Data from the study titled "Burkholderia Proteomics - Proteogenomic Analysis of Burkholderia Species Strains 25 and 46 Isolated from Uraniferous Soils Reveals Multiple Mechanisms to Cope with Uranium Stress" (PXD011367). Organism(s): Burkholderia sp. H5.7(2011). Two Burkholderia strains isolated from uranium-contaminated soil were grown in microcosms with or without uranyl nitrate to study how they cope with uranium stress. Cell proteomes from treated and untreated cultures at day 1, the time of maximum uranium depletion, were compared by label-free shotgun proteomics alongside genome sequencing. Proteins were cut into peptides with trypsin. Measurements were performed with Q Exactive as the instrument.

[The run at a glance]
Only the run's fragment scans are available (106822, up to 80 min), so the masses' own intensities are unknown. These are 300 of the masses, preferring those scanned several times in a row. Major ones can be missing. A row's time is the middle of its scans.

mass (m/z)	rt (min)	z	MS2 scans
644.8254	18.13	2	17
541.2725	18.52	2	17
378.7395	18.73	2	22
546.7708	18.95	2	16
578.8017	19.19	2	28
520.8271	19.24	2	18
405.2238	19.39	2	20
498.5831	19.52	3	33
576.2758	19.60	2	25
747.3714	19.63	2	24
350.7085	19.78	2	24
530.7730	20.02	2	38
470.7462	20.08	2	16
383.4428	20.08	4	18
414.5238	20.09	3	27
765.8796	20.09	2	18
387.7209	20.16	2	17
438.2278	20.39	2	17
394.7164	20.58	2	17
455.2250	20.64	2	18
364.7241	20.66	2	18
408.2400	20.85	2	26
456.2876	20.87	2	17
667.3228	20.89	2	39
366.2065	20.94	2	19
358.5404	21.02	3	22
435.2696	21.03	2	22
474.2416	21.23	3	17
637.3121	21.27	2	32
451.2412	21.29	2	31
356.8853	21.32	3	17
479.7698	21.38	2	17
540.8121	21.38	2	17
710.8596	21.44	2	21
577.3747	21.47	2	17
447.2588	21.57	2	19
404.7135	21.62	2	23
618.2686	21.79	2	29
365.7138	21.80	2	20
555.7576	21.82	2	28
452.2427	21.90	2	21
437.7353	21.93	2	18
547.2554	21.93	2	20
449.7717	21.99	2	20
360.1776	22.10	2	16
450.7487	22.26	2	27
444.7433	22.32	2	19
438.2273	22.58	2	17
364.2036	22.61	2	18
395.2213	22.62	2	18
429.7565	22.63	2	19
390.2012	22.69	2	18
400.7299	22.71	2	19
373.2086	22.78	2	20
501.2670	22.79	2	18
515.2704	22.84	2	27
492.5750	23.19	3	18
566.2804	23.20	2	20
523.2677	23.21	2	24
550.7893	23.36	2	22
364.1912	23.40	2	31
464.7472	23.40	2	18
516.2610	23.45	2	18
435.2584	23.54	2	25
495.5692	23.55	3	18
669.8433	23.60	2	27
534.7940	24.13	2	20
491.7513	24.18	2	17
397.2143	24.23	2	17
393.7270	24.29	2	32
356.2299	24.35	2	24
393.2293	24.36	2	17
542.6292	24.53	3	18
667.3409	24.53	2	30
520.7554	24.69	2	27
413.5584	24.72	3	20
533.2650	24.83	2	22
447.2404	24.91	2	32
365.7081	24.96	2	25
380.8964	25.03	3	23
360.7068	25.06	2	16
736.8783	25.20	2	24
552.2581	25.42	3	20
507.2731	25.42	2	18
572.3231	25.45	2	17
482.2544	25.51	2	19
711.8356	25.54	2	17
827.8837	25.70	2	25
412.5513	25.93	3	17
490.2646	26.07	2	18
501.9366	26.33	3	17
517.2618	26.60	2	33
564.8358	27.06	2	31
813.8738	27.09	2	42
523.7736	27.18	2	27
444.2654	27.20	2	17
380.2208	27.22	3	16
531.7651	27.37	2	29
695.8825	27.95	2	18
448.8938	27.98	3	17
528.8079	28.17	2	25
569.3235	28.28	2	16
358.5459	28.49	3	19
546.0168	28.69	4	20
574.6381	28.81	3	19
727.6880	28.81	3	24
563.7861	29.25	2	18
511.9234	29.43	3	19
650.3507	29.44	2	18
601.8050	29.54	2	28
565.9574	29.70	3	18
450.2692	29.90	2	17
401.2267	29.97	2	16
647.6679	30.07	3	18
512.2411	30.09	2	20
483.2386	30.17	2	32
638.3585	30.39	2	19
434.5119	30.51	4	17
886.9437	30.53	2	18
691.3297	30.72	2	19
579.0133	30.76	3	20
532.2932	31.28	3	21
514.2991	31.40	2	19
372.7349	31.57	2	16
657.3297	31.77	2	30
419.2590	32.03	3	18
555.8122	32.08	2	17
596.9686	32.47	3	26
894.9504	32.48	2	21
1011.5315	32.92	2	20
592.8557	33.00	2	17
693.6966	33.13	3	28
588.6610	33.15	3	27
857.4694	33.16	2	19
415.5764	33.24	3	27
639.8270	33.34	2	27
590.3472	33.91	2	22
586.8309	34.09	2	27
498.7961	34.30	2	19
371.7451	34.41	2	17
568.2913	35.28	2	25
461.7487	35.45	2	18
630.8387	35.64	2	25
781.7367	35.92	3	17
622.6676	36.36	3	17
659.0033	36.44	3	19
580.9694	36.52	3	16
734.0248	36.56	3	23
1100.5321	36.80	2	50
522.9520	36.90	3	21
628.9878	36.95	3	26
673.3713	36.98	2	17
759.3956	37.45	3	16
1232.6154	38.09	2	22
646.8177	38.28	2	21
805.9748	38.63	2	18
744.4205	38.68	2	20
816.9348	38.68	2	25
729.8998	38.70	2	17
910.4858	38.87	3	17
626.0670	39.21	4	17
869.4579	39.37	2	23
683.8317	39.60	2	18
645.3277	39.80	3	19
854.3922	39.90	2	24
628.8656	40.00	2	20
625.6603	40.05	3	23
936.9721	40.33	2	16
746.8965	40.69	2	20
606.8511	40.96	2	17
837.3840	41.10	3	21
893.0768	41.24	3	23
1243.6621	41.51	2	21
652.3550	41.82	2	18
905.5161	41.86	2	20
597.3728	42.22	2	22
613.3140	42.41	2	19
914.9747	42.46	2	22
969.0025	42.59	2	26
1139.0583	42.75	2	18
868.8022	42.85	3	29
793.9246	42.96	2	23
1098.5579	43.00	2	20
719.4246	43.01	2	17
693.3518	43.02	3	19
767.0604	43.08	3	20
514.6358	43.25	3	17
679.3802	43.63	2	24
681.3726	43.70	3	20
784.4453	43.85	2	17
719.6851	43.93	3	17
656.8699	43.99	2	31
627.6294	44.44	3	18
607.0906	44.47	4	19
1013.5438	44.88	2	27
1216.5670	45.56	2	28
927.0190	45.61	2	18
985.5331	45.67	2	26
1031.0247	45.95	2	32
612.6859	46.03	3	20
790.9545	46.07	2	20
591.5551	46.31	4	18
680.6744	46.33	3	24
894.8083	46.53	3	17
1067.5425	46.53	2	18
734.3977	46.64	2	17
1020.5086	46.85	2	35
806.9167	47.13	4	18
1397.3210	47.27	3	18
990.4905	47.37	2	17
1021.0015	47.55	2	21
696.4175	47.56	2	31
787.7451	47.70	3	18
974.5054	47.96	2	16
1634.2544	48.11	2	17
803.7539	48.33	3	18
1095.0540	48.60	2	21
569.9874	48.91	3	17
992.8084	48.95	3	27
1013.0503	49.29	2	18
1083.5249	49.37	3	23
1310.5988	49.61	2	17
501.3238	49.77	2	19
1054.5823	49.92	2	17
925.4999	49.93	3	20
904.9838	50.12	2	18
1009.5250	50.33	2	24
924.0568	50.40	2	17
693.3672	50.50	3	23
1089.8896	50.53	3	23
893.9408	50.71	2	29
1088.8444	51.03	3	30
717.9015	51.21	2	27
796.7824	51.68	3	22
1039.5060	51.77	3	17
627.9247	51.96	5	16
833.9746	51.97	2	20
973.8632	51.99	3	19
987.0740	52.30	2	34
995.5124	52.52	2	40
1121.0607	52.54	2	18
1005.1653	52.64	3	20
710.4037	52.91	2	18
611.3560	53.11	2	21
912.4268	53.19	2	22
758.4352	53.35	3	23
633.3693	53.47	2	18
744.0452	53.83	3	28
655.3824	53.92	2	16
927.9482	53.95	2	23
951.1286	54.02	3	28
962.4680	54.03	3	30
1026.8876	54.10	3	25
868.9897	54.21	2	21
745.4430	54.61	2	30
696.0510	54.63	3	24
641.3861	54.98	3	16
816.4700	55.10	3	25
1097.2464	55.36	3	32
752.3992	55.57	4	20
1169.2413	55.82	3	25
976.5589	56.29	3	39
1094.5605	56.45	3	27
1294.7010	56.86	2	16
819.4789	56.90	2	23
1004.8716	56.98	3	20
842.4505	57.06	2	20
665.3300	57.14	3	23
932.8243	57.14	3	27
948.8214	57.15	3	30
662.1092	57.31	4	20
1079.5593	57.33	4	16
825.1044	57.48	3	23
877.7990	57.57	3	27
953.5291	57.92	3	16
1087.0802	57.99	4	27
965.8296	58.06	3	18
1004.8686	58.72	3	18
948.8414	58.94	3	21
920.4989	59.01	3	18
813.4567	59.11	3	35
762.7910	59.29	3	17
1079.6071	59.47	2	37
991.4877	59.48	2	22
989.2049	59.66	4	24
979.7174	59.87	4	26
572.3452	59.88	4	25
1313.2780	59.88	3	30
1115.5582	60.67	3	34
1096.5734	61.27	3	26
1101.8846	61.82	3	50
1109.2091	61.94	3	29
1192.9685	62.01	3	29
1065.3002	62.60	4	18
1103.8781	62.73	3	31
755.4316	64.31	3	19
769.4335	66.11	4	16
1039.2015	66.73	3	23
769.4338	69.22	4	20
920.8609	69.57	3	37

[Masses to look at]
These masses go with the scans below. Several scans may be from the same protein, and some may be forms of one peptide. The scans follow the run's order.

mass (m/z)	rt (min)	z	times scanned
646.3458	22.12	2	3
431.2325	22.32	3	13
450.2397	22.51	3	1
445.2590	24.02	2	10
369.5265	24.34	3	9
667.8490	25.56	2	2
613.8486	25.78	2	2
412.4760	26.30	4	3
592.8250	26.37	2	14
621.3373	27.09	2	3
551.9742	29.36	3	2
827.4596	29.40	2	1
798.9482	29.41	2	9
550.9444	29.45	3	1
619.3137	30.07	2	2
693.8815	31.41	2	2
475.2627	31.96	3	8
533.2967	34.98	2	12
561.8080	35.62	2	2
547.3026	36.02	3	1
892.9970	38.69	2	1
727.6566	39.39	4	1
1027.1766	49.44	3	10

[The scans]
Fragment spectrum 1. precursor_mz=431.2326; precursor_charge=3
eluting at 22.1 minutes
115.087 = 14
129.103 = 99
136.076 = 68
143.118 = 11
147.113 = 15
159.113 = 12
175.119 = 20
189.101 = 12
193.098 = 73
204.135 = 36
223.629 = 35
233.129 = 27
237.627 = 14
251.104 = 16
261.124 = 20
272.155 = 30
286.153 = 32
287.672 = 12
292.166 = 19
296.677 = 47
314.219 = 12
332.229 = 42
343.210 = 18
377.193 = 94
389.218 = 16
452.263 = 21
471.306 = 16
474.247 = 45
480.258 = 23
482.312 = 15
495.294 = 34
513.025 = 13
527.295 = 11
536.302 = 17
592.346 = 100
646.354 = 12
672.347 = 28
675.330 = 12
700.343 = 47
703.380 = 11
Peptide: GYRPPEPYKGK
Chance of being right: 0.99
Source protein: Large ribosomal subunit protein uL6 (rplF, A0A102WYP2, Burkholderia ubonensis)
Marked peaks: y1-H2O (129.103); Y immonium (136.076); y1 (147.113); b3^2 (189.101); a2 (193.098); y2 (204.135); internal PY-CO (233.129); b4^2 (237.627); internal PY (261.124); b5^2 (286.153); internal YK (292.166); y5^2 (296.677); y3-H2O (314.219); y3 (332.229); b3 (377.193); internal PYK (389.218); b4 (474.247); internal RPPE (480.258); y4 (495.294); y9-H2O^2 (527.295); y9^2 (536.302); y5 (592.346); a6 (672.347); b6 (700.343); y6-H2O (703.380)

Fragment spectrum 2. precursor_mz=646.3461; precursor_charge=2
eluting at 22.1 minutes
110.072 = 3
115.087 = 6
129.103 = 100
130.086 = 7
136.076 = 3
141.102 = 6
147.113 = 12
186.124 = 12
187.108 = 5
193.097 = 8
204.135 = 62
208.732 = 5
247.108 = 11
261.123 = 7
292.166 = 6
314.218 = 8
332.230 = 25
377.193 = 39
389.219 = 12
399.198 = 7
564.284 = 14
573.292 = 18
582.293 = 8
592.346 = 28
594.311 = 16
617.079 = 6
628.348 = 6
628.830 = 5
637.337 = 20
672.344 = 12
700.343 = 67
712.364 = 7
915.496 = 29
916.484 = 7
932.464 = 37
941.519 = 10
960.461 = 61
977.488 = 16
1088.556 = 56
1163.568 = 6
Same neutral mass as scan 1, in a different charge state and at about the same time. The peaks in common include scan 1's b3, b6, y1, y2, y3 and y5.
Peptide: GYRPPEPYKGK
Chance of being right: 0.99
Source protein: Large ribosomal subunit protein uL6 (rplF, A0A102WYP2, Burkholderia ubonensis)
Marked peaks: y1-H2O (129.103); y1-NH3 (130.086); Y immonium (136.076); y1 (147.113); y2-H2O (186.124); y2-NH3 (187.108); a2 (193.097); y2 (204.135); internal PY (261.123); internal YK (292.166); y3-H2O (314.218); y3 (332.230); b3 (377.193); internal PYK (389.219); b7^2 (399.198); b10-H2O^2 (564.284); b10^2 (573.292); y5 (592.346); parent-H2O^2 (637.337); a6 (672.344); b6 (700.343); internal PPEPYK (712.364); y8 (915.496); a8 (932.464); b8 (960.461); b9 (1088.556)

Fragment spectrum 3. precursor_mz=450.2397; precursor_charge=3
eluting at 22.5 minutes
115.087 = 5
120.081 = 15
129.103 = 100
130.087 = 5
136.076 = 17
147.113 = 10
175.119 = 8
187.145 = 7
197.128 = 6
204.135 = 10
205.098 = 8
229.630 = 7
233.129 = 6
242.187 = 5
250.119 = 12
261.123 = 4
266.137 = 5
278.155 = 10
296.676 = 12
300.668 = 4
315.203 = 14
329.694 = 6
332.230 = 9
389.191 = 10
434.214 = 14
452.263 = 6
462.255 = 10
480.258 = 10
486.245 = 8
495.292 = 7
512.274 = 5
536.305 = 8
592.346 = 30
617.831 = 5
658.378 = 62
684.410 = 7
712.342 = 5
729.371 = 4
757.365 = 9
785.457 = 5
Compared with scan 2, the neutral mass is about 57.02 Da heavier. The peaks in common include that scan's y1, y2, y3 and y5. Moved by the same mass: scan 2's b3 to 434.214, b6 to 757.365.
Peptide: (cam)-GYRPPEPYKGK
Chance of being right: 0.85
Source protein: Large ribosomal subunit protein uL6 (rplF, A0A102WYP2, Burkholderia ubonensis)
Marked peaks: y1-H2O (129.103); y1-NH3 (130.087); Y immonium (136.076); y1 (147.113); y2 (204.135); a2 (250.119); b4^2 (266.137); y5^2 (296.676); y3-NH3 (315.203); y3 (332.230); b3 (434.214); internal RPPE (480.258); y4 (495.292); y9^2 (536.305); y5 (592.346); y10^2 (617.831); a6 (729.371); b6 (757.365)

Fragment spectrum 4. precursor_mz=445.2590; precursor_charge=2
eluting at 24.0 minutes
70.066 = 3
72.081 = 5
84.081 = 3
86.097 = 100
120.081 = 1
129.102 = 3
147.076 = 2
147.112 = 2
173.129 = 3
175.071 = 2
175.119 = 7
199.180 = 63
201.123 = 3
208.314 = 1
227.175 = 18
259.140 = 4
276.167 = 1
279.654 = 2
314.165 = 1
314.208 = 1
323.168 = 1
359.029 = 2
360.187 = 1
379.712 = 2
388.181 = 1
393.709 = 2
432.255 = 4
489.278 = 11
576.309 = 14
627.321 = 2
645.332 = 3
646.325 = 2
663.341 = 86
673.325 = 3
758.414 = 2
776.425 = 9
Peptide: LLSSGGVTR
Chance of being right: 0.99
Source protein: Membrane protein (VL15_33825, A0A0J5WG35, Burkholderia cepacia)
Marked peaks: V immonium (72.081); L/I immonium (86.097); internal SS-CO (147.076); internal LS-CO (173.129); internal SS (175.071); y1 (175.119); a2 (199.180); internal LS (201.123); b2 (227.175); y2-NH3 (259.140); y2 (276.167); y6-H2O^2 (279.654); b3 (314.208); y7-H2O^2 (323.168); y8-H2O^2 (379.712); y4 (432.255); y5 (489.278); y6 (576.309); y7-H2O (645.332); y7 (663.341); y8-H2O (758.414); y8 (776.425)

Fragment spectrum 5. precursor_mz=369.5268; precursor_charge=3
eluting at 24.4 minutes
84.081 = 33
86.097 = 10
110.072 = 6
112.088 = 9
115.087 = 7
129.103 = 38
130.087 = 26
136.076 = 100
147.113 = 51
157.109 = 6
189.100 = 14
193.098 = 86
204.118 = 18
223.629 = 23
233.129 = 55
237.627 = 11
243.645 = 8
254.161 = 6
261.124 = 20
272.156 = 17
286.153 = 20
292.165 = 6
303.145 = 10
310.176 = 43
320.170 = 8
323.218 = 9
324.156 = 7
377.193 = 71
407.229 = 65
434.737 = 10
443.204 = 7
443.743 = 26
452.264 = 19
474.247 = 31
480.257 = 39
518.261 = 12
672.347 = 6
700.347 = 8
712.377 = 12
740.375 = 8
Against scan 1, the neutral mass is about 185.12 Da lighter. Recurring here: scan 1's b3, b3^2, b4, b4^2, b5^2, b6 and y1. Shifted by that mass, divided by the ion's charge: that scan's y4 to 310.176 (y2 here), y5 to 407.229 (y3 here), y5^2 to 204.118 (y3^2 here), y9^2 to 443.743 (y7^2 here).
Peptide: GYRPPEPYK
Chance of being right: 0.99
Source protein: Large ribosomal subunit protein uL6 (rplF, A0A102WYP2, Burkholderia ubonensis)
Marked peaks: K-NH3 immonium (84.081); R-NH3 immonium (112.088); y1-H2O (129.103); y1-NH3 (130.087); Y immonium (136.076); y1 (147.113); b3^2 (189.100); a2 (193.098); y3^2 (204.118); internal PY-CO (233.129); b4^2 (237.627); internal RP (254.161); internal PY (261.124); b5^2 (286.153); y2-H2O (292.165); y2 (310.176); internal YR (320.170); internal PPE (324.156); b3 (377.193); y3 (407.229); y7-H2O^2 (434.737); y7^2 (443.743); b4 (474.247); internal RPPE (480.257); y4-H2O (518.261); a6 (672.347); b6 (700.347)

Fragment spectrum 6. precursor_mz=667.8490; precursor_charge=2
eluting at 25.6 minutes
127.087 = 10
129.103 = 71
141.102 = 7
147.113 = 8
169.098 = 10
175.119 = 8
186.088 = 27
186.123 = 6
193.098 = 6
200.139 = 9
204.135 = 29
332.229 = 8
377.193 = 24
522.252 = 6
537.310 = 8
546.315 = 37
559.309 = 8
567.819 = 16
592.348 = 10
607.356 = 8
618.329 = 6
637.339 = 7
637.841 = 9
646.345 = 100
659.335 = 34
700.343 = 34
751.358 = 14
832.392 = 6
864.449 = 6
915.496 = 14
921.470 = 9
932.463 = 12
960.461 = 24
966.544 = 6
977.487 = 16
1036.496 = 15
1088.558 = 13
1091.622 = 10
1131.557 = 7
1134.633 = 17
Relative to scan 2, the neutral mass is about 43.01 Da heavier. Shared peaks include scan 2's b3, b6, b8, y1 and y2. Moved by the same mass: scan 2's b9 to 1131.557.
Peptide: GYRPPEPYK(carb)GK
Chance of being right: 0.85
Source protein: Large ribosomal subunit protein uL6 (rplF, A0A102WYP2, Burkholderia ubonensis)
Marked peaks: y1-H2O (129.103); y1 (147.113); y2-H2O (186.123); a2 (193.098); y2 (204.135); b3 (377.193); y5-NH3 (618.329); parent-NH3^2 (659.335); b6 (700.343); a8 (932.463); b8 (960.461); b9 (1131.557)

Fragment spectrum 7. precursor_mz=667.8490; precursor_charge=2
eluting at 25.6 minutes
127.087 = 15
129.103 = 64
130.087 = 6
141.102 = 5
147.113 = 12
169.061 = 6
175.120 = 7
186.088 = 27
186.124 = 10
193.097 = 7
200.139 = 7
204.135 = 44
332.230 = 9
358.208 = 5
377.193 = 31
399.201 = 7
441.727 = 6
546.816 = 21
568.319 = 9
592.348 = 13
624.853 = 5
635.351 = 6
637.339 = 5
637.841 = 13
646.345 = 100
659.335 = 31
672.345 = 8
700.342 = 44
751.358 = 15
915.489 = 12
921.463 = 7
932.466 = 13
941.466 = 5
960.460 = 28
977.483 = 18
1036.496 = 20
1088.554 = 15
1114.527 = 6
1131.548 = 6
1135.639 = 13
Same precursor as scan 6 and at about the same time. Shared peaks include scan 6's b3, b6, b8, y1 and y2.
Peptide: GYRPPEPYK(carb)GK
Chance of being right: 0.90
Source protein: Large ribosomal subunit protein uL6 (rplF, A0A102WYP2, Burkholderia ubonensis)
Marked peaks: y1-H2O (129.103); y1-NH3 (130.087); y1 (147.113); y2-H2O (186.124); a2 (193.097); y2 (204.135); y3-NH3 (358.208); b3 (377.193); b7^2 (399.201); y5 (635.351); parent-NH3^2 (659.335); a6 (672.345); b6 (700.342); a8 (932.466); y8-NH3 (941.466); b8 (960.460); b9-NH3 (1114.527)

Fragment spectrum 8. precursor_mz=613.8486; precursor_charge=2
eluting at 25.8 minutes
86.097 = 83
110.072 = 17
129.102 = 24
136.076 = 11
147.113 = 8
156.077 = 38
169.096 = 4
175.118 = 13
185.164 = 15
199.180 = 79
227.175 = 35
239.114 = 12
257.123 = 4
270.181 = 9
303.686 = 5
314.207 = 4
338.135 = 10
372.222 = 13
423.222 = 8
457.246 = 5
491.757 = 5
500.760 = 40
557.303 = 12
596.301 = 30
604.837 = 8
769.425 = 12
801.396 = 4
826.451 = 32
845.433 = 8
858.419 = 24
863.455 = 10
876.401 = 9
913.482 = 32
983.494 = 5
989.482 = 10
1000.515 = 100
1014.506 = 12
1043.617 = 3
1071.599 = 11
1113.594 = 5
Against scan 4, the neutral mass is about 337.18 Da heavier. Recurring here: that scan's b2 and b3. Shifted by that mass: scan 4's y4 to 769.425 (y7 here), y5 to 826.451 (y8 here), y6 to 913.482 (y9 here), y7 to 1000.515 (y10 here), y8 to 1113.594 (y11 here).
Peptide: LLSSGGVTRVTH
Chance of being right: 0.99
Source protein: Membrane protein (VL15_33825, A0A0J5WG35, Burkholderia cepacia)
Marked peaks: L/I immonium (86.097); H immonium (110.072); y1 (156.077); a2 (199.180); b2 (227.175); y2-H2O (239.114); y2 (257.123); b3 (314.207); y9^2 (457.246); y10-H2O^2 (491.757); y10^2 (500.760); y11^2 (557.303); parent-H2O^2 (604.837); y7 (769.425); y8 (826.451); y9 (913.482); y10-NH3 (983.494); y10 (1000.515); y11 (1113.594)

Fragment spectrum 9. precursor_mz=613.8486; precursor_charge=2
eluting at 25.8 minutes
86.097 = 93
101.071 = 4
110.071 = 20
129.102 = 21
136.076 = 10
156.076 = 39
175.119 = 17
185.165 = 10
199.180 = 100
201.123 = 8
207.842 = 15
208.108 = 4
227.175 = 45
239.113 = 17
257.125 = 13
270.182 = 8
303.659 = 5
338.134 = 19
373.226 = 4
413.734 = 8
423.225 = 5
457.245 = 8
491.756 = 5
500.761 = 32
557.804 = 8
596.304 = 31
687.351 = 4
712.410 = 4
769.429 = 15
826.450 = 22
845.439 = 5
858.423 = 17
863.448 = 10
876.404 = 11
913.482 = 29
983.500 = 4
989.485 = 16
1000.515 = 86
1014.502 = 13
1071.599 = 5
The same precursor as scan 8 and at about the same time. Recurring here: that scan's y1, y2, y7, y8, y9, y9^2, y10 and y10^2.
Peptide: LLSSGGVTRVTH
Chance of being right: 0.99
Source protein: Membrane protein (VL15_33825, A0A0J5WG35, Burkholderia cepacia)
Marked peaks: L/I immonium (86.097); H immonium (110.071); y1 (156.076); a2 (199.180); internal LS (201.123); b2 (227.175); y2-H2O (239.113); y2 (257.125); y8^2 (413.734); y9^2 (457.245); y10-H2O^2 (491.756); y10^2 (500.761); y6 (712.410); y7 (769.429); y8 (826.450); y9 (913.482); y10 (1000.515)

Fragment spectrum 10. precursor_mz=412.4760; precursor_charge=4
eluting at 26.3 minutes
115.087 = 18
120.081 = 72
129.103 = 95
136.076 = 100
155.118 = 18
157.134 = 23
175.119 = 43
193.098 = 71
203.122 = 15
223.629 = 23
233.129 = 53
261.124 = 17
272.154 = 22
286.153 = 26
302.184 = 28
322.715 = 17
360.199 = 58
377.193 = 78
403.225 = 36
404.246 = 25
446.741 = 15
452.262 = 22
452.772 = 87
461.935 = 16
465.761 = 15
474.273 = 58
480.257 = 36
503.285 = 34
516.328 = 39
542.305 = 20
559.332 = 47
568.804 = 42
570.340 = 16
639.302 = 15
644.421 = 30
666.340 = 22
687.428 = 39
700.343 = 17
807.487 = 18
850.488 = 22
Peptide: unknown

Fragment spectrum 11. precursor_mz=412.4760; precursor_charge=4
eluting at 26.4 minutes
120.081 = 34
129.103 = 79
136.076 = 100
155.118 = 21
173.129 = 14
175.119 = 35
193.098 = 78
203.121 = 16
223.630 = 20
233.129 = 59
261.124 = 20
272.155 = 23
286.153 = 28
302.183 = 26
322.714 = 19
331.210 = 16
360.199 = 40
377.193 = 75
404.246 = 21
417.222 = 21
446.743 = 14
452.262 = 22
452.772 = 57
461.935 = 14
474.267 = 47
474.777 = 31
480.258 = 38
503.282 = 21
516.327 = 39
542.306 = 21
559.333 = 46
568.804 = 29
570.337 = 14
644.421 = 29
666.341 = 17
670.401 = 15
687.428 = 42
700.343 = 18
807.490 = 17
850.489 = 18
Peptide: no peptide assigned

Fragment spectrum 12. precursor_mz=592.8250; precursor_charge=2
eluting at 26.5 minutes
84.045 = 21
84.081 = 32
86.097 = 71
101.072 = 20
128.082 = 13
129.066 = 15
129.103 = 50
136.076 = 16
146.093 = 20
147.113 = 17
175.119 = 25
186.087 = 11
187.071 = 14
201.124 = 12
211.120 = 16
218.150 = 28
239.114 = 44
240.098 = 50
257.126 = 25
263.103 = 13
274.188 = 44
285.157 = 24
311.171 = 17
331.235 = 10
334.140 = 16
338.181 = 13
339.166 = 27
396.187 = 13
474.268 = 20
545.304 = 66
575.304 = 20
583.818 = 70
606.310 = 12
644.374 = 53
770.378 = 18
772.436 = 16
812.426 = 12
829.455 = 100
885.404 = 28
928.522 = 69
Peptide: QQVGQVAAEVR
Chance of being right: 0.99
Source protein: Large ribosomal subunit protein uL6 (rplF, A0A102WYP2, Burkholderia ubonensis)
Marked peaks: E-H2O immonium (84.045); a1 (101.072); y1 (175.119); internal GQ (186.087); b2-H2O (239.114); b2-NH3 (240.098); b2 (257.126); y2 (274.188); internal QVG (285.157); b3-H2O (338.181); b3-NH3 (339.166); b4-NH3 (396.187); y4 (474.268); y5 (545.304); parent-H2O^2 (583.818); y6 (644.374); y7 (772.436); y8-NH3 (812.426); y8 (829.455); y9 (928.522)

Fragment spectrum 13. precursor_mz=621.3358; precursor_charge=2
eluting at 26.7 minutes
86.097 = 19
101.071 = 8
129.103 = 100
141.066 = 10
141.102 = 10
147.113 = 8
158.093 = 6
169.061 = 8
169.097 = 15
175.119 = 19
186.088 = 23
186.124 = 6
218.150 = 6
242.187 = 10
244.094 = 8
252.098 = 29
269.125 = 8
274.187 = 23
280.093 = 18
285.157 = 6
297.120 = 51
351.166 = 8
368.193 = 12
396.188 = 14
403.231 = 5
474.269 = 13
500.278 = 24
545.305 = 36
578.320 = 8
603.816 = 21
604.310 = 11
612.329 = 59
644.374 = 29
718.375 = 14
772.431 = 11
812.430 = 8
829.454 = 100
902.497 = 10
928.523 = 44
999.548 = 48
Against scan 12, this peptide measures about 57.02 Da heavier. The peaks in common include that scan's y1, y2, y4, y5, y6, y7, y8 and y9.
Peptide: (cam)-QQVGQVAAEVR
Chance of being right: 0.75
Source protein: Large ribosomal subunit protein uL6 (rplF, A0A102WYP2, Burkholderia ubonensis), if the peptide is right
Marked peaks: Q immonium (101.071); a1 (158.093); y1 (175.119); b1 (186.088); y2 (274.187); internal QVG (285.157); b2-NH3 (297.120); b3-NH3 (396.188); y3 (403.231); y4 (474.269); y5 (545.305); parent-H2O^2 (612.329); y6 (644.374); y7 (772.431); y8-NH3 (812.430); y8 (829.454); y9 (928.523)

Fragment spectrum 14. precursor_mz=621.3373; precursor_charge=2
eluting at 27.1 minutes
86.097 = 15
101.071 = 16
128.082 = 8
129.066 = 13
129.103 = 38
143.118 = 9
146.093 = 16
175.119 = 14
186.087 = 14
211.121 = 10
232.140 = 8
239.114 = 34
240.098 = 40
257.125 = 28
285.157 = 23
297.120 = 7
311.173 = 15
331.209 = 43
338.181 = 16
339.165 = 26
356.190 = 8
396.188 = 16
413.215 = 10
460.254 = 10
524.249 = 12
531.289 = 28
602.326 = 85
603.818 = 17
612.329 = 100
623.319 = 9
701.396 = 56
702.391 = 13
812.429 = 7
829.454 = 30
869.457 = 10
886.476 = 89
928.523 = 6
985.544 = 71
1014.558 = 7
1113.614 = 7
Against scan 12, this peptide measures about 57.02 Da heavier. Shared peaks include that scan's b2 and y1. Shifted by that mass: scan 12's y4 to 531.289, y5 to 602.326, y6 to 701.396, y7 to 829.454, y8 to 886.476.
Peptide: QQVGQVAAE(cam)VR
Chance of being right: 0.50
Source protein: Large ribosomal subunit protein uL6 (rplF, A0A102WYP2, Burkholderia ubonensis), if the peptide is right
Marked peaks: a1 (101.071); y1 (175.119); internal GQ (186.087); b2-H2O (239.114); b2-NH3 (240.098); b2 (257.125); internal QVG (285.157); b3-H2O (338.181); b3-NH3 (339.165); b3 (356.190); b4-NH3 (396.188); b4 (413.215); y3 (460.254); b5-NH3 (524.249); y4 (531.289); y5 (602.326); parent-H2O^2 (612.329); b6-NH3 (623.319); y6 (701.396); y7-NH3 (812.429); y7 (829.454); y8-NH3 (869.457); y8 (886.476); y9 (985.544)

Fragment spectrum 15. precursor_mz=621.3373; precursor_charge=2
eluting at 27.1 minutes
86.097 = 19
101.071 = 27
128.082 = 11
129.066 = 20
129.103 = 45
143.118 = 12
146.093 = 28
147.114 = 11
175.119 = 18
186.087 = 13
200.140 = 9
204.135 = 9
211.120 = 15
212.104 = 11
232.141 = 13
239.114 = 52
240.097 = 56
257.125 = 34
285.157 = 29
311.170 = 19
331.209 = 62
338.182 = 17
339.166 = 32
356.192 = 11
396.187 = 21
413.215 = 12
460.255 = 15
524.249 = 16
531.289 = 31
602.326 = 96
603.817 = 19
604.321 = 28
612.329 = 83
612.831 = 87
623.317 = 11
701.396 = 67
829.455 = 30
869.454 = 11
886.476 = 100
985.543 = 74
Peptide: QQVGQVAAE(cam)VR
Chance of being right: 0.45
Source protein: Large ribosomal subunit protein uL6 (rplF, A0A102WYP2, Burkholderia ubonensis), if the peptide is right
Marked peaks: a1 (101.071); y1 (175.119); internal GQ (186.087); b2-H2O (239.114); b2-NH3 (240.097); b2 (257.125); internal QVG (285.157); b3-H2O (338.182); b3-NH3 (339.166); b3 (356.192); b4-NH3 (396.187); b4 (413.215); y3 (460.255); b5-NH3 (524.249); y4 (531.289); y5 (602.326); parent-H2O^2 (612.329); parent-H2O^2 iso1 (612.831); b6-NH3 (623.317); y6 (701.396); y7 (829.455); y8-NH3 (869.454); y8 (886.476); y9 (985.543)

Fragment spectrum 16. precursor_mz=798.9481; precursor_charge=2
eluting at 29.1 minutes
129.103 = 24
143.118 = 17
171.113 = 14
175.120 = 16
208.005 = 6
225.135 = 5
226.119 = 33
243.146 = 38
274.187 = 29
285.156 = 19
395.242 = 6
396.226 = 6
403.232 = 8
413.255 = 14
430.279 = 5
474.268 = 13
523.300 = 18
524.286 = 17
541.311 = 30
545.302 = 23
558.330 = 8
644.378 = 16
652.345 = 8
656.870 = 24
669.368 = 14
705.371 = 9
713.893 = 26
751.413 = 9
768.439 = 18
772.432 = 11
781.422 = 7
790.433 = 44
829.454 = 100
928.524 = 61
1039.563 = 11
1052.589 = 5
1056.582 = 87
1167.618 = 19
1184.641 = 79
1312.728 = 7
Relative to scan 12, the neutral mass is about 412.25 Da heavier. The peaks in common include that scan's y1, y2, y4, y5, y6, y7, y8 and y9. Moved by the same mass: that scan's b2 to 669.368 (b6 here).
Peptide: GINKQQVGQVAAEVR
Chance of being right: 0.99
Source protein: Large ribosomal subunit protein uL6 (rplF, A0A102WYP2, Burkholderia ubonensis)
Marked peaks: a2 (143.118); b2 (171.113); y1 (175.120); internal NK (243.146); y2 (274.187); b3 (285.156); b4-H2O (395.242); b4-NH3 (396.226); y3 (403.232); b4 (413.255); y4 (474.268); b5-H2O (523.300); b5-NH3 (524.286); b5 (541.311); y5 (545.302); y6 (644.378); b6-NH3 (652.345); y12^2 (656.870); b6 (669.368); y13^2 (713.893); b7-NH3 (751.413); b7 (768.439); y7 (772.432); parent-NH3^2 (790.433); y8 (829.454); y9 (928.524); y10-NH3 (1039.563); b10 (1052.589); y10 (1056.582); y11-NH3 (1167.618); y11 (1184.641); y12 (1312.728)

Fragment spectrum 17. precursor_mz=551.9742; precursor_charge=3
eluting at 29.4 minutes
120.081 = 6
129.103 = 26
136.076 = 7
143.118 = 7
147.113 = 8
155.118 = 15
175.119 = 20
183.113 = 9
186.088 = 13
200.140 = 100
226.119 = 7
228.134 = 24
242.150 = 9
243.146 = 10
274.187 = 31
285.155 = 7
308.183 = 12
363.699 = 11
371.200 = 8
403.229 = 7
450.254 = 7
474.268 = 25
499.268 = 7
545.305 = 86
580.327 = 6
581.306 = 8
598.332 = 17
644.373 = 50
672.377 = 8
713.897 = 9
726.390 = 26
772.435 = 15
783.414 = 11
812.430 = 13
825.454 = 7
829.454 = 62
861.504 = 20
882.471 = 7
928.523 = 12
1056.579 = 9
Against scan 16, the neutral mass is about 57.02 Da heavier. The peaks in common include scan 16's y4, y5, y6, y7, y8, y9, y10 and y13^2. Shifted by that mass: scan 16's b2 to 228.134, b5 to 598.332, b6 to 726.390, b7 to 825.454.
Peptide: (cam)-GINKQQVGQVAAEVR
Chance of being right: 0.70
Source protein: Large ribosomal subunit protein uL6 (rplF, A0A102WYP2, Burkholderia ubonensis), if the peptide is right
Marked peaks: y1 (175.119); internal GQ (186.088); a2 (200.140); b2 (228.134); internal VAA (242.150); internal NK (243.146); y2 (274.187); internal QVG (285.155); b6^2 (363.699); y3 (403.229); y4 (474.268); y5 (545.305); b5-H2O (580.327); b5-NH3 (581.306); b5 (598.332); y6 (644.373); y13^2 (713.897); b6 (726.390); y7 (772.435); y8-NH3 (812.430); b7 (825.454); y8 (829.454); y9 (928.523); y10 (1056.579)

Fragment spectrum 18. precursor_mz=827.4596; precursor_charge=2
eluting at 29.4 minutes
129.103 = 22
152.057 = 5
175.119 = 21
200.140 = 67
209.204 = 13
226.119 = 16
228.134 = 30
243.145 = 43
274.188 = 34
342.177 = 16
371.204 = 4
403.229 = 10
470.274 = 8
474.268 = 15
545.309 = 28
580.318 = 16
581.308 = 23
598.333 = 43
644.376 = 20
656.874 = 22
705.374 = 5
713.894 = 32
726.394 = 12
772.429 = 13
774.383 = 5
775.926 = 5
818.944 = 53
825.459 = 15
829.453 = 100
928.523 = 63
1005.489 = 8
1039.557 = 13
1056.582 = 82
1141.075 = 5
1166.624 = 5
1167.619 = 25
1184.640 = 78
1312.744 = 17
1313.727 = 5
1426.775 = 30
Compared with scan 16, the neutral mass is about 57.02 Da heavier. Recurring here: scan 16's y7, y8, y9, y10, y11, y12, y12^2 and y13^2. Shifted by that mass: that scan's b2 to 228.134, b3 to 342.177, b4 to 470.274, b5 to 598.333, b6 to 726.394.
Peptide: (cam)-GINKQQVGQVAAEVR
Chance of being right: 0.75
Source protein: Large ribosomal subunit protein uL6 (rplF, A0A102WYP2, Burkholderia ubonensis), if the peptide is right
Marked peaks: y1 (175.119); a2 (200.140); b2 (228.134); internal NK (243.145); y2 (274.188); b3 (342.177); internal NKQ (371.204); y3 (403.229); b4 (470.274); y4 (474.268); y5 (545.309); b5-H2O (580.318); b5-NH3 (581.308); b5 (598.333); y6 (644.376); y12^2 (656.874); y13-NH3^2 (705.374); y13^2 (713.894); b6 (726.394); y7 (772.429); parent-NH3^2 (818.944); b7 (825.459); y8 (829.453); y9 (928.523); y10-NH3 (1039.557); y10 (1056.582); y11-H2O (1166.624); y11-NH3 (1167.619); y11 (1184.640); y12 (1312.744); y13 (1426.775)

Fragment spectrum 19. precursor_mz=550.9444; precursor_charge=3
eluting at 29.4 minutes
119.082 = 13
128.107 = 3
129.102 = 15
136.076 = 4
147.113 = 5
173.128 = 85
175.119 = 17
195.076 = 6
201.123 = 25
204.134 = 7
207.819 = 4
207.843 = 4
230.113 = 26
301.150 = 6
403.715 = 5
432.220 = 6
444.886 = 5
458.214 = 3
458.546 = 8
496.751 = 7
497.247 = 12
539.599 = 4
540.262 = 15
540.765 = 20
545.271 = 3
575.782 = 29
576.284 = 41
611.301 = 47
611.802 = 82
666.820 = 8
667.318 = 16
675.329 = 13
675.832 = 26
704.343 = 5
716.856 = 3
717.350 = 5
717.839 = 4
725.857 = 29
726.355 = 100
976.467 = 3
Peptide: SITQAASGEAFRAGER
Chance of being right: 0.99
Source protein: Membrane protein (VL15_33825, A0A0J5WG35, Burkholderia cepacia)
Marked peaks: a2 (173.128); y1 (175.119); b2 (201.123); internal TQ (230.113); internal TQA (301.150); y7^2 (403.715); y4 (432.220); y9^2 (496.751); y10^2 (540.262); y10^2 iso1 (540.765); parent-NH3^3 (545.271); y11^2 (575.782); y11^2 iso1 (576.284); y12^2 (611.301); y13-NH3^2 (666.820); y13^2 (675.329); y14-H2O^2 (716.856); y14-NH3^2 (717.350); y14^2 (725.857)

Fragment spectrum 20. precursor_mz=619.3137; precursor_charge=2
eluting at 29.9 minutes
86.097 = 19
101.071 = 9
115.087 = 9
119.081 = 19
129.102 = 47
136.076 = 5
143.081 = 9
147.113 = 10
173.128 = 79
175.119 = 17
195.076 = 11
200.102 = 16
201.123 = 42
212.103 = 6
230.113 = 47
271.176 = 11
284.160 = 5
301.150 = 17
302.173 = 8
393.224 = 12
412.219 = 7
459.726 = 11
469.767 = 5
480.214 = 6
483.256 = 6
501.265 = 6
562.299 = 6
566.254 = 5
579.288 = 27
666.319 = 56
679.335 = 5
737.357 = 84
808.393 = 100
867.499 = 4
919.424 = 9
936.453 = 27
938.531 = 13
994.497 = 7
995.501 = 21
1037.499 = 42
Peptide: SITQAASGEAFR
Chance of being right: 0.99
Source protein: Membrane protein (VL15_33825, A0A0J5WG35, Burkholderia cepacia)
Marked peaks: L/I immonium (86.097); Q immonium (101.071); internal AA-CO (115.087); internal AA (143.081); a2 (173.128); y1 (175.119); internal QA (200.102); b2 (201.123); internal TQ-H2O (212.103); internal TQ (230.113); b3-H2O (284.160); internal TQA (301.150); b3 (302.173); y3 (393.224); b4-H2O (412.219); y9-H2O^2 (459.726); b5-H2O (483.256); b5 (501.265); y5 (579.288); y6 (666.319); y7 (737.357); y8 (808.393); y9-NH3 (919.424); y9 (936.453); y10 (1037.499)

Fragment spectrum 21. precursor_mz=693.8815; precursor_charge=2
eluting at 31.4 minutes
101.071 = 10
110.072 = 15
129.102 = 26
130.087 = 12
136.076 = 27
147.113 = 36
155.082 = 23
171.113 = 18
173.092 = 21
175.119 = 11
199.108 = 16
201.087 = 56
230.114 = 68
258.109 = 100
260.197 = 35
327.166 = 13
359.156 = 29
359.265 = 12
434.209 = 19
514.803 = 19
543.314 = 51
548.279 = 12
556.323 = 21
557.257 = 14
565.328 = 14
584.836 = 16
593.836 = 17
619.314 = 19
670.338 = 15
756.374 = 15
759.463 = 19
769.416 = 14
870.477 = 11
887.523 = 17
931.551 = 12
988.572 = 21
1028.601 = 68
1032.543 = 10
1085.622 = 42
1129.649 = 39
Peptide: AETPTQTE(cam)IVIK
Chance of being right: 0.40
Other candidates: AE(cam)TPTQTEIVIK (0.20); (cam)-AETPTQTEIVIK (0.10)
Positional isomers that this scan does not fully resolve.
Source protein: Large ribosomal subunit protein uL6 (rplF, A0A102WYP2, Burkholderia ubonensis), if the peptide is right
Marked peaks (best match): Q immonium (101.071); y1-H2O (129.102); y1-NH3 (130.087); y1 (147.113); a2 (173.092); b2 (201.087); y2 (260.197); internal PTQ (327.166); y3 (359.265); y9^2 (543.314); y10-H2O^2 (584.836); y10^2 (593.836); y6 (759.463); y7 (887.523); y8 (988.572); y9 (1085.622)

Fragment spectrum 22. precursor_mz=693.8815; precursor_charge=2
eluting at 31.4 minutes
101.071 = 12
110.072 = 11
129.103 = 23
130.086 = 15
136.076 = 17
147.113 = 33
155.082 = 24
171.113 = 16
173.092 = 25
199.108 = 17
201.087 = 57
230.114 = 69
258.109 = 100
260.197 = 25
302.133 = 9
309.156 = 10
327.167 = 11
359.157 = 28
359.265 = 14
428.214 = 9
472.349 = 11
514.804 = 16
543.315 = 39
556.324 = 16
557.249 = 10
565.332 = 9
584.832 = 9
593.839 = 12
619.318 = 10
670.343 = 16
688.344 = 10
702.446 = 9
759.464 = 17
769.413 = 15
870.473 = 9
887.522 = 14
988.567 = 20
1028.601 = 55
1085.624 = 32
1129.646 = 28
Peptide: AETPTQTE(cam)IVIK
Chance of being right: 0.65
Source protein: Large ribosomal subunit protein uL6 (rplF, A0A102WYP2, Burkholderia ubonensis), if the peptide is right
Marked peaks: Q immonium (101.071); y1-H2O (129.103); y1-NH3 (130.086); y1 (147.113); a2 (173.092); b2 (201.087); y2 (260.197); b3 (302.133); internal PTQ-H2O (309.156); internal PTQ (327.167); y3 (359.265); internal TPTQ (428.214); y4 (472.349); y9^2 (543.315); y10-H2O^2 (584.832); y10^2 (593.839); y6 (759.464); y7 (887.522); y8 (988.567); y9 (1085.624)

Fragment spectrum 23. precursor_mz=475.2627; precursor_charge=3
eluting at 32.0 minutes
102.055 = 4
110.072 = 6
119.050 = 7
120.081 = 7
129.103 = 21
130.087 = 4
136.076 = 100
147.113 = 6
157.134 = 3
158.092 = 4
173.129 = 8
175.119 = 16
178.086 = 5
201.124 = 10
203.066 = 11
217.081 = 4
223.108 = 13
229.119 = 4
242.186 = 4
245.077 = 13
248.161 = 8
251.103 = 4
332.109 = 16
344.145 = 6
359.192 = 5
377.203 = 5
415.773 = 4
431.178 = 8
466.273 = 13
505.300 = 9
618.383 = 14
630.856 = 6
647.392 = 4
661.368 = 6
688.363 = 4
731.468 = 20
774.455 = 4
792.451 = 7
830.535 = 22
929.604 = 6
Peptide: YSDEVVILKETK
Chance of being right: 0.99
Source protein: Large ribosomal subunit protein uL6 (rplF, A0A102WYP2, Burkholderia ubonensis)
Marked peaks: E immonium (102.055); y1-H2O (129.103); y1-NH3 (130.087); Y immonium (136.076); y1 (147.113); internal EV-CO (201.124); internal SD (203.066); internal DE-CO (217.081); a2 (223.108); internal EV (229.119); internal LK (242.186); internal DE (245.077); y2 (248.161); b2 (251.103); internal SDE (332.109); internal DEV (344.145); y3-H2O (359.192); y3 (377.203); y7^2 (415.773); internal SDEV (431.178); y4 (505.300); y5 (618.383); y11^2 (630.856); y6 (731.468); y7 (830.535); y8 (929.604)

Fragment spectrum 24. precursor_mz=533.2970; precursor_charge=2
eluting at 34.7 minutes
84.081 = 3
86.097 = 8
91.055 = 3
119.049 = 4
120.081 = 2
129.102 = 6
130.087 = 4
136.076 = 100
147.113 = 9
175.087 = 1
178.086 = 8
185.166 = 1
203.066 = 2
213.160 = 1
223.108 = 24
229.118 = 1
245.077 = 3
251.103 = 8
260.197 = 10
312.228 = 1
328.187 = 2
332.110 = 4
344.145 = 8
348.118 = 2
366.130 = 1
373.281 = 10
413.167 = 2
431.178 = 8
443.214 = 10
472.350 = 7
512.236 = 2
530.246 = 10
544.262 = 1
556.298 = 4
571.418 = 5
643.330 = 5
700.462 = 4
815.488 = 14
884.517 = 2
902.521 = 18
Against scan 23, the neutral mass is about 358.19 Da lighter. Shared peaks include scan 23's b2 and y1. Moved by the same mass: that scan's y5 to 260.197 (y2 here), y6 to 373.281 (y3 here), y7 to 472.350 (y4 here), y8 to 571.418 (y5 here).
Peptide: YSDEVVILK
Chance of being right: 0.99
Source protein: Large ribosomal subunit protein uL6 (rplF, A0A102WYP2, Burkholderia ubonensis)
Marked peaks: K-NH3 immonium (84.081); L/I immonium (86.097); y1-H2O (129.102); y1-NH3 (130.087); Y immonium (136.076); y1 (147.113); internal VI-CO (185.166); internal SD (203.066); internal VI (213.160); a2 (223.108); internal EV (229.118); internal DE (245.077); b2 (251.103); y2 (260.197); internal VVI (312.228); internal EVV (328.187); internal SDE (332.110); internal DEV (344.145); b3-H2O (348.118); b3 (366.130); y3 (373.281); internal SDEV (431.178); internal DEVV (443.214); y4 (472.350); y5 (571.418); y6 (700.462); y7 (815.488); y8-H2O (884.517); y8 (902.521)

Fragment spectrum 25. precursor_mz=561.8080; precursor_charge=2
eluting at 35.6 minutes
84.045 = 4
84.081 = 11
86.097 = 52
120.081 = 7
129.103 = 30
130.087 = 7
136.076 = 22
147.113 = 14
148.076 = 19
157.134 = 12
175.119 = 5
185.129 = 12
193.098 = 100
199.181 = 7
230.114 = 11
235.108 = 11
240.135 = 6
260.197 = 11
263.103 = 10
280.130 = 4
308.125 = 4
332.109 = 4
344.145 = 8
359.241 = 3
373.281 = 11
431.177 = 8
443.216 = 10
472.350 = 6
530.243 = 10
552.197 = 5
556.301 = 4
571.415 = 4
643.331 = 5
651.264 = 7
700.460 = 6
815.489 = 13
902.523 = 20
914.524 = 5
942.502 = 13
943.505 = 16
Relative to scan 24, this peptide measures about 57.02 Da heavier. Recurring here: that scan's y1, y2, y3, y4, y5, y6, y7 and y8. Moved by the same mass: scan 24's b2 to 308.125.
Peptide: (cam)-YSDEVVILK
Chance of being right: 0.85
Source protein: Large ribosomal subunit protein uL6 (rplF, A0A102WYP2, Burkholderia ubonensis)
Marked peaks: E-H2O immonium (84.045); K-NH3 immonium (84.081); L/I immonium (86.097); y1-H2O (129.103); y1-NH3 (130.087); Y immonium (136.076); y1 (147.113); a1 (193.098); y2 (260.197); a2 (280.130); b2 (308.125); internal SDE (332.109); internal DEV (344.145); y3 (373.281); internal SDEV (431.177); internal DEVV (443.216); y4 (472.350); b4 (552.197); y5 (571.415); b5 (651.264); y6 (700.460); y7 (815.489); y8 (902.523)

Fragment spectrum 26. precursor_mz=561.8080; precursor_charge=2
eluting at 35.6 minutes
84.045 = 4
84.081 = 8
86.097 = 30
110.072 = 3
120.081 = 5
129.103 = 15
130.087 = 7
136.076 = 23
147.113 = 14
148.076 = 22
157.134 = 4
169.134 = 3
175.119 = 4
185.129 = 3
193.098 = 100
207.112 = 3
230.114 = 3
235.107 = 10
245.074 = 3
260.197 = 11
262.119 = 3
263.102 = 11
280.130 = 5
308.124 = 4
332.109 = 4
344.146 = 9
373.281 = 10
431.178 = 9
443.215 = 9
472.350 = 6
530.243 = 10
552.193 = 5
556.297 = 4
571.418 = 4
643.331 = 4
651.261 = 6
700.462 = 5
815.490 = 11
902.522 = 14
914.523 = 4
The same precursor as scan 25 and at about the same time. Shared peaks include scan 25's y1, y2, y3, y4, y5, y6, y7 and y8.
Peptide: (cam)-YSDEVVILK
Chance of being right: 0.85
Source protein: Large ribosomal subunit protein uL6 (rplF, A0A102WYP2, Burkholderia ubonensis)
Marked peaks: E-H2O immonium (84.045); K-NH3 immonium (84.081); L/I immonium (86.097); y1-H2O (129.103); y1-NH3 (130.087); Y immonium (136.076); y1 (147.113); a1 (193.098); y2 (260.197); a2 (280.130); b2 (308.124); internal SDE (332.109); internal DEV (344.146); y3 (373.281); internal SDEV (431.178); internal DEVV (443.215); y4 (472.350); b4 (552.193); y5 (571.418); b5 (651.261); y6 (700.462); y7 (815.490); y8 (902.522)

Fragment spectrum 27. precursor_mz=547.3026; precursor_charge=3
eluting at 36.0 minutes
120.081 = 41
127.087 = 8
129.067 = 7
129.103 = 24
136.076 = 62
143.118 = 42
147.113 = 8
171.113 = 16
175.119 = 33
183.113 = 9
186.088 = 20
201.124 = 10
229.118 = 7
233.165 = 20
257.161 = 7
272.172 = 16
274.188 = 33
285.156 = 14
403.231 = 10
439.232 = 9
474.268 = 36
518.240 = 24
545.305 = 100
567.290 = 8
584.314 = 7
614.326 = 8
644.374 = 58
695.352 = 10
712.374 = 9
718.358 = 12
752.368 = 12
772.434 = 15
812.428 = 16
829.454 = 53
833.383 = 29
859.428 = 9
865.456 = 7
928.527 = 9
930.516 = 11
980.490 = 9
Compared with scan 16, the neutral mass is about 43.00 Da heavier. The peaks in common include scan 16's y2, y3, y4, y5, y6, y7, y8 and y9. Moved by the same mass: that scan's b5 to 584.314, b6 to 712.374.
Peptide: GINK(carb)QQVGQVAAEVR
Chance of being right: 0.90
Source protein: Large ribosomal subunit protein uL6 (rplF, A0A102WYP2, Burkholderia ubonensis)
Marked peaks: a2 (143.118); b2 (171.113); y1 (175.119); internal GQ (186.088); internal EV-CO (201.124); internal EV (229.118); a3 (257.161); y2 (274.188); b3 (285.156); y3 (403.231); b4-NH3 (439.232); y4 (474.268); y5 (545.305); b5-NH3 (567.290); b5 (584.314); y6 (644.374); b6-NH3 (695.352); b6 (712.374); y7 (772.434); y8-NH3 (812.428); y8 (829.454); y9 (928.527)

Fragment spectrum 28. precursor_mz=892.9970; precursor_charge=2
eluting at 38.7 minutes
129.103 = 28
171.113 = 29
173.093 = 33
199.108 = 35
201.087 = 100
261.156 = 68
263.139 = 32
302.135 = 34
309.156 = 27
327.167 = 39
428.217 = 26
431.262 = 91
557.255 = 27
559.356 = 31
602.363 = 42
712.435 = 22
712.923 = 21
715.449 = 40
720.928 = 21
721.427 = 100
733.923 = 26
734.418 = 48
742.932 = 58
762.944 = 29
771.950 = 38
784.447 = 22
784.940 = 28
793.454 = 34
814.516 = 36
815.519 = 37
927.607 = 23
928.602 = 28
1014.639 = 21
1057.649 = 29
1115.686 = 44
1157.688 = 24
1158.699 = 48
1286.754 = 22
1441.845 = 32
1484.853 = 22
Peptide: AETPTQTEIVIK(carb)GINK
Chance of being right: 0.90
Source protein: Large ribosomal subunit protein uL6 (rplF, A0A102WYP2, Burkholderia ubonensis)
Marked peaks: y1-H2O (129.103); a2 (173.093); b2 (201.087); y2 (261.156); b3 (302.135); internal PTQ-H2O (309.156); internal PTQ (327.167); internal TPTQ (428.217); y4 (431.262); internal PTQTE (557.255); y5 (602.363); y6 (715.449); y13-NH3^2 (733.923); y7 (814.516); y7 iso1 (815.519); y8 (927.607); y10 (1157.688)

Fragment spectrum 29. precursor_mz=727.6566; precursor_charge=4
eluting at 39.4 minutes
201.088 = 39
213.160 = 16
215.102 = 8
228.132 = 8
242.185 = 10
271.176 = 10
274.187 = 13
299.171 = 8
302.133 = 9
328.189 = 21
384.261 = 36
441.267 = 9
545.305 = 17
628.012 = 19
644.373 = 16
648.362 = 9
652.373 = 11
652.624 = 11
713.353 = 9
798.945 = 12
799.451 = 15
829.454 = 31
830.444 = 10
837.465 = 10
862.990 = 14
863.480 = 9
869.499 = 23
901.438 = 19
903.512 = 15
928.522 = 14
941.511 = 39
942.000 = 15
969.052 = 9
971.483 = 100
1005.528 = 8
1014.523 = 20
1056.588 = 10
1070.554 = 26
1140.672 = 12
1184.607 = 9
Relative to scan 16, the neutral mass is about 1310.72 Da heavier. The peaks in common include that scan's y2, y5, y6, y8, y9 and y10.
Peptide: AETPTQTEIVIKGINKQQVGQVAAEVR
Chance of being right: 0.99
Source protein: Large ribosomal subunit protein uL6 (rplF, A0A102WYP2, Burkholderia ubonensis)
Marked peaks: b2 (201.088); internal IV (213.160); internal IK (242.185); y2 (274.187); internal QVA (299.171); b3 (302.133); y5 (545.305); y6 (644.373); y12-NH3^2 (648.362); y24^4 (652.373); y24^4 iso1 (652.624); y15^2 (798.945); y15^2 iso1 (799.451); y8 (829.454); y16^2 (862.990); y24^3 (869.499); y9 (928.522); y18^2 (969.052); b9 (971.483); y10 (1056.588); b10 (1070.554); y21^2 (1140.672)

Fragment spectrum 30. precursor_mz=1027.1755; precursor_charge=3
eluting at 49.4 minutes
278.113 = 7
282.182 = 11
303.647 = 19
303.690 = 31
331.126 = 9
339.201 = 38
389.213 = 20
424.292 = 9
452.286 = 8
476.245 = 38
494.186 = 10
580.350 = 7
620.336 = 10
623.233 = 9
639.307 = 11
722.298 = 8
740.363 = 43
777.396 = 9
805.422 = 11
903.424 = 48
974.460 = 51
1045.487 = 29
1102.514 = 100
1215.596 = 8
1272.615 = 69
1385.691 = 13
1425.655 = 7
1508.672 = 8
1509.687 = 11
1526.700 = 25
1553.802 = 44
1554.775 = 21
Peptide: unassigned

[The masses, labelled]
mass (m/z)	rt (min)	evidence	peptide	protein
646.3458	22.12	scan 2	GYRPPEPYKGK	rplF
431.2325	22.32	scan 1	GYRPPEPYKGK	rplF
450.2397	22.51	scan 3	(cam)-GYRPPEPYKGK	rplF
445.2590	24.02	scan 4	LLSSGGVTR	Membrane protein (A0A0J5WG35)
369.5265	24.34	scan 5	GYRPPEPYK	rplF
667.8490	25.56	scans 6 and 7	GYRPPEPYK(carb)GK	rplF
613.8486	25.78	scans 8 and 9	LLSSGGVTRVTH	Membrane protein (A0A0J5WG35)
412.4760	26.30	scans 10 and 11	unknown	-
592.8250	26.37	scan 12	QQVGQVAAEVR	rplF
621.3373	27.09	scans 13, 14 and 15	(cam)-QQVGQVAAEVR (uncertain)	rplF, if the peptide is right
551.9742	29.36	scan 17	(cam)-GINKQQVGQVAAEVR (uncertain)	rplF, if the peptide is right
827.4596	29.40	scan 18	(cam)-GINKQQVGQVAAEVR (uncertain)	rplF, if the peptide is right
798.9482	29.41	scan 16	GINKQQVGQVAAEVR	rplF
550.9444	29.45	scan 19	SITQAASGEAFRAGER	Membrane protein (A0A0J5WG35)
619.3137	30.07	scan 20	SITQAASGEAFR	Membrane protein (A0A0J5WG35)
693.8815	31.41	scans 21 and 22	AETPTQTE(cam)IVIK (uncertain)	rplF, if the peptide is right
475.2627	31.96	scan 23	YSDEVVILKETK	rplF
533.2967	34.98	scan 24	YSDEVVILK	rplF
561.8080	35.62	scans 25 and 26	(cam)-YSDEVVILK	rplF
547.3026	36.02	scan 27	GINK(carb)QQVGQVAAEVR	rplF
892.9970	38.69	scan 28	AETPTQTEIVIK(carb)GINK	rplF
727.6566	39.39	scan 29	AETPTQTEIVIKGINKQQVGQVAAEVR	rplF
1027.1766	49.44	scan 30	unknown	-

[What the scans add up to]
- Scans 1, 2, 3, 5, 6, 7, 12, 16, 23, 24, 25, 26, 27, 28 and 29: 8 peptides of Large ribosomal subunit protein uL6 (rplF, A0A102WYP2, Burkholderia ubonensis). These scans cover residues 122-159 and 163-174 of its 176 residues. Scans 13, 14, 15, 17, 18, 21 and 22 may belong here too.
- Scans 4, 8, 9, 19 and 20: 4 peptides of Membrane protein (VL15_33825, A0A0J5WG35, Burkholderia cepacia). These scans cover residues 128-143 and 146-157 of its 157 residues.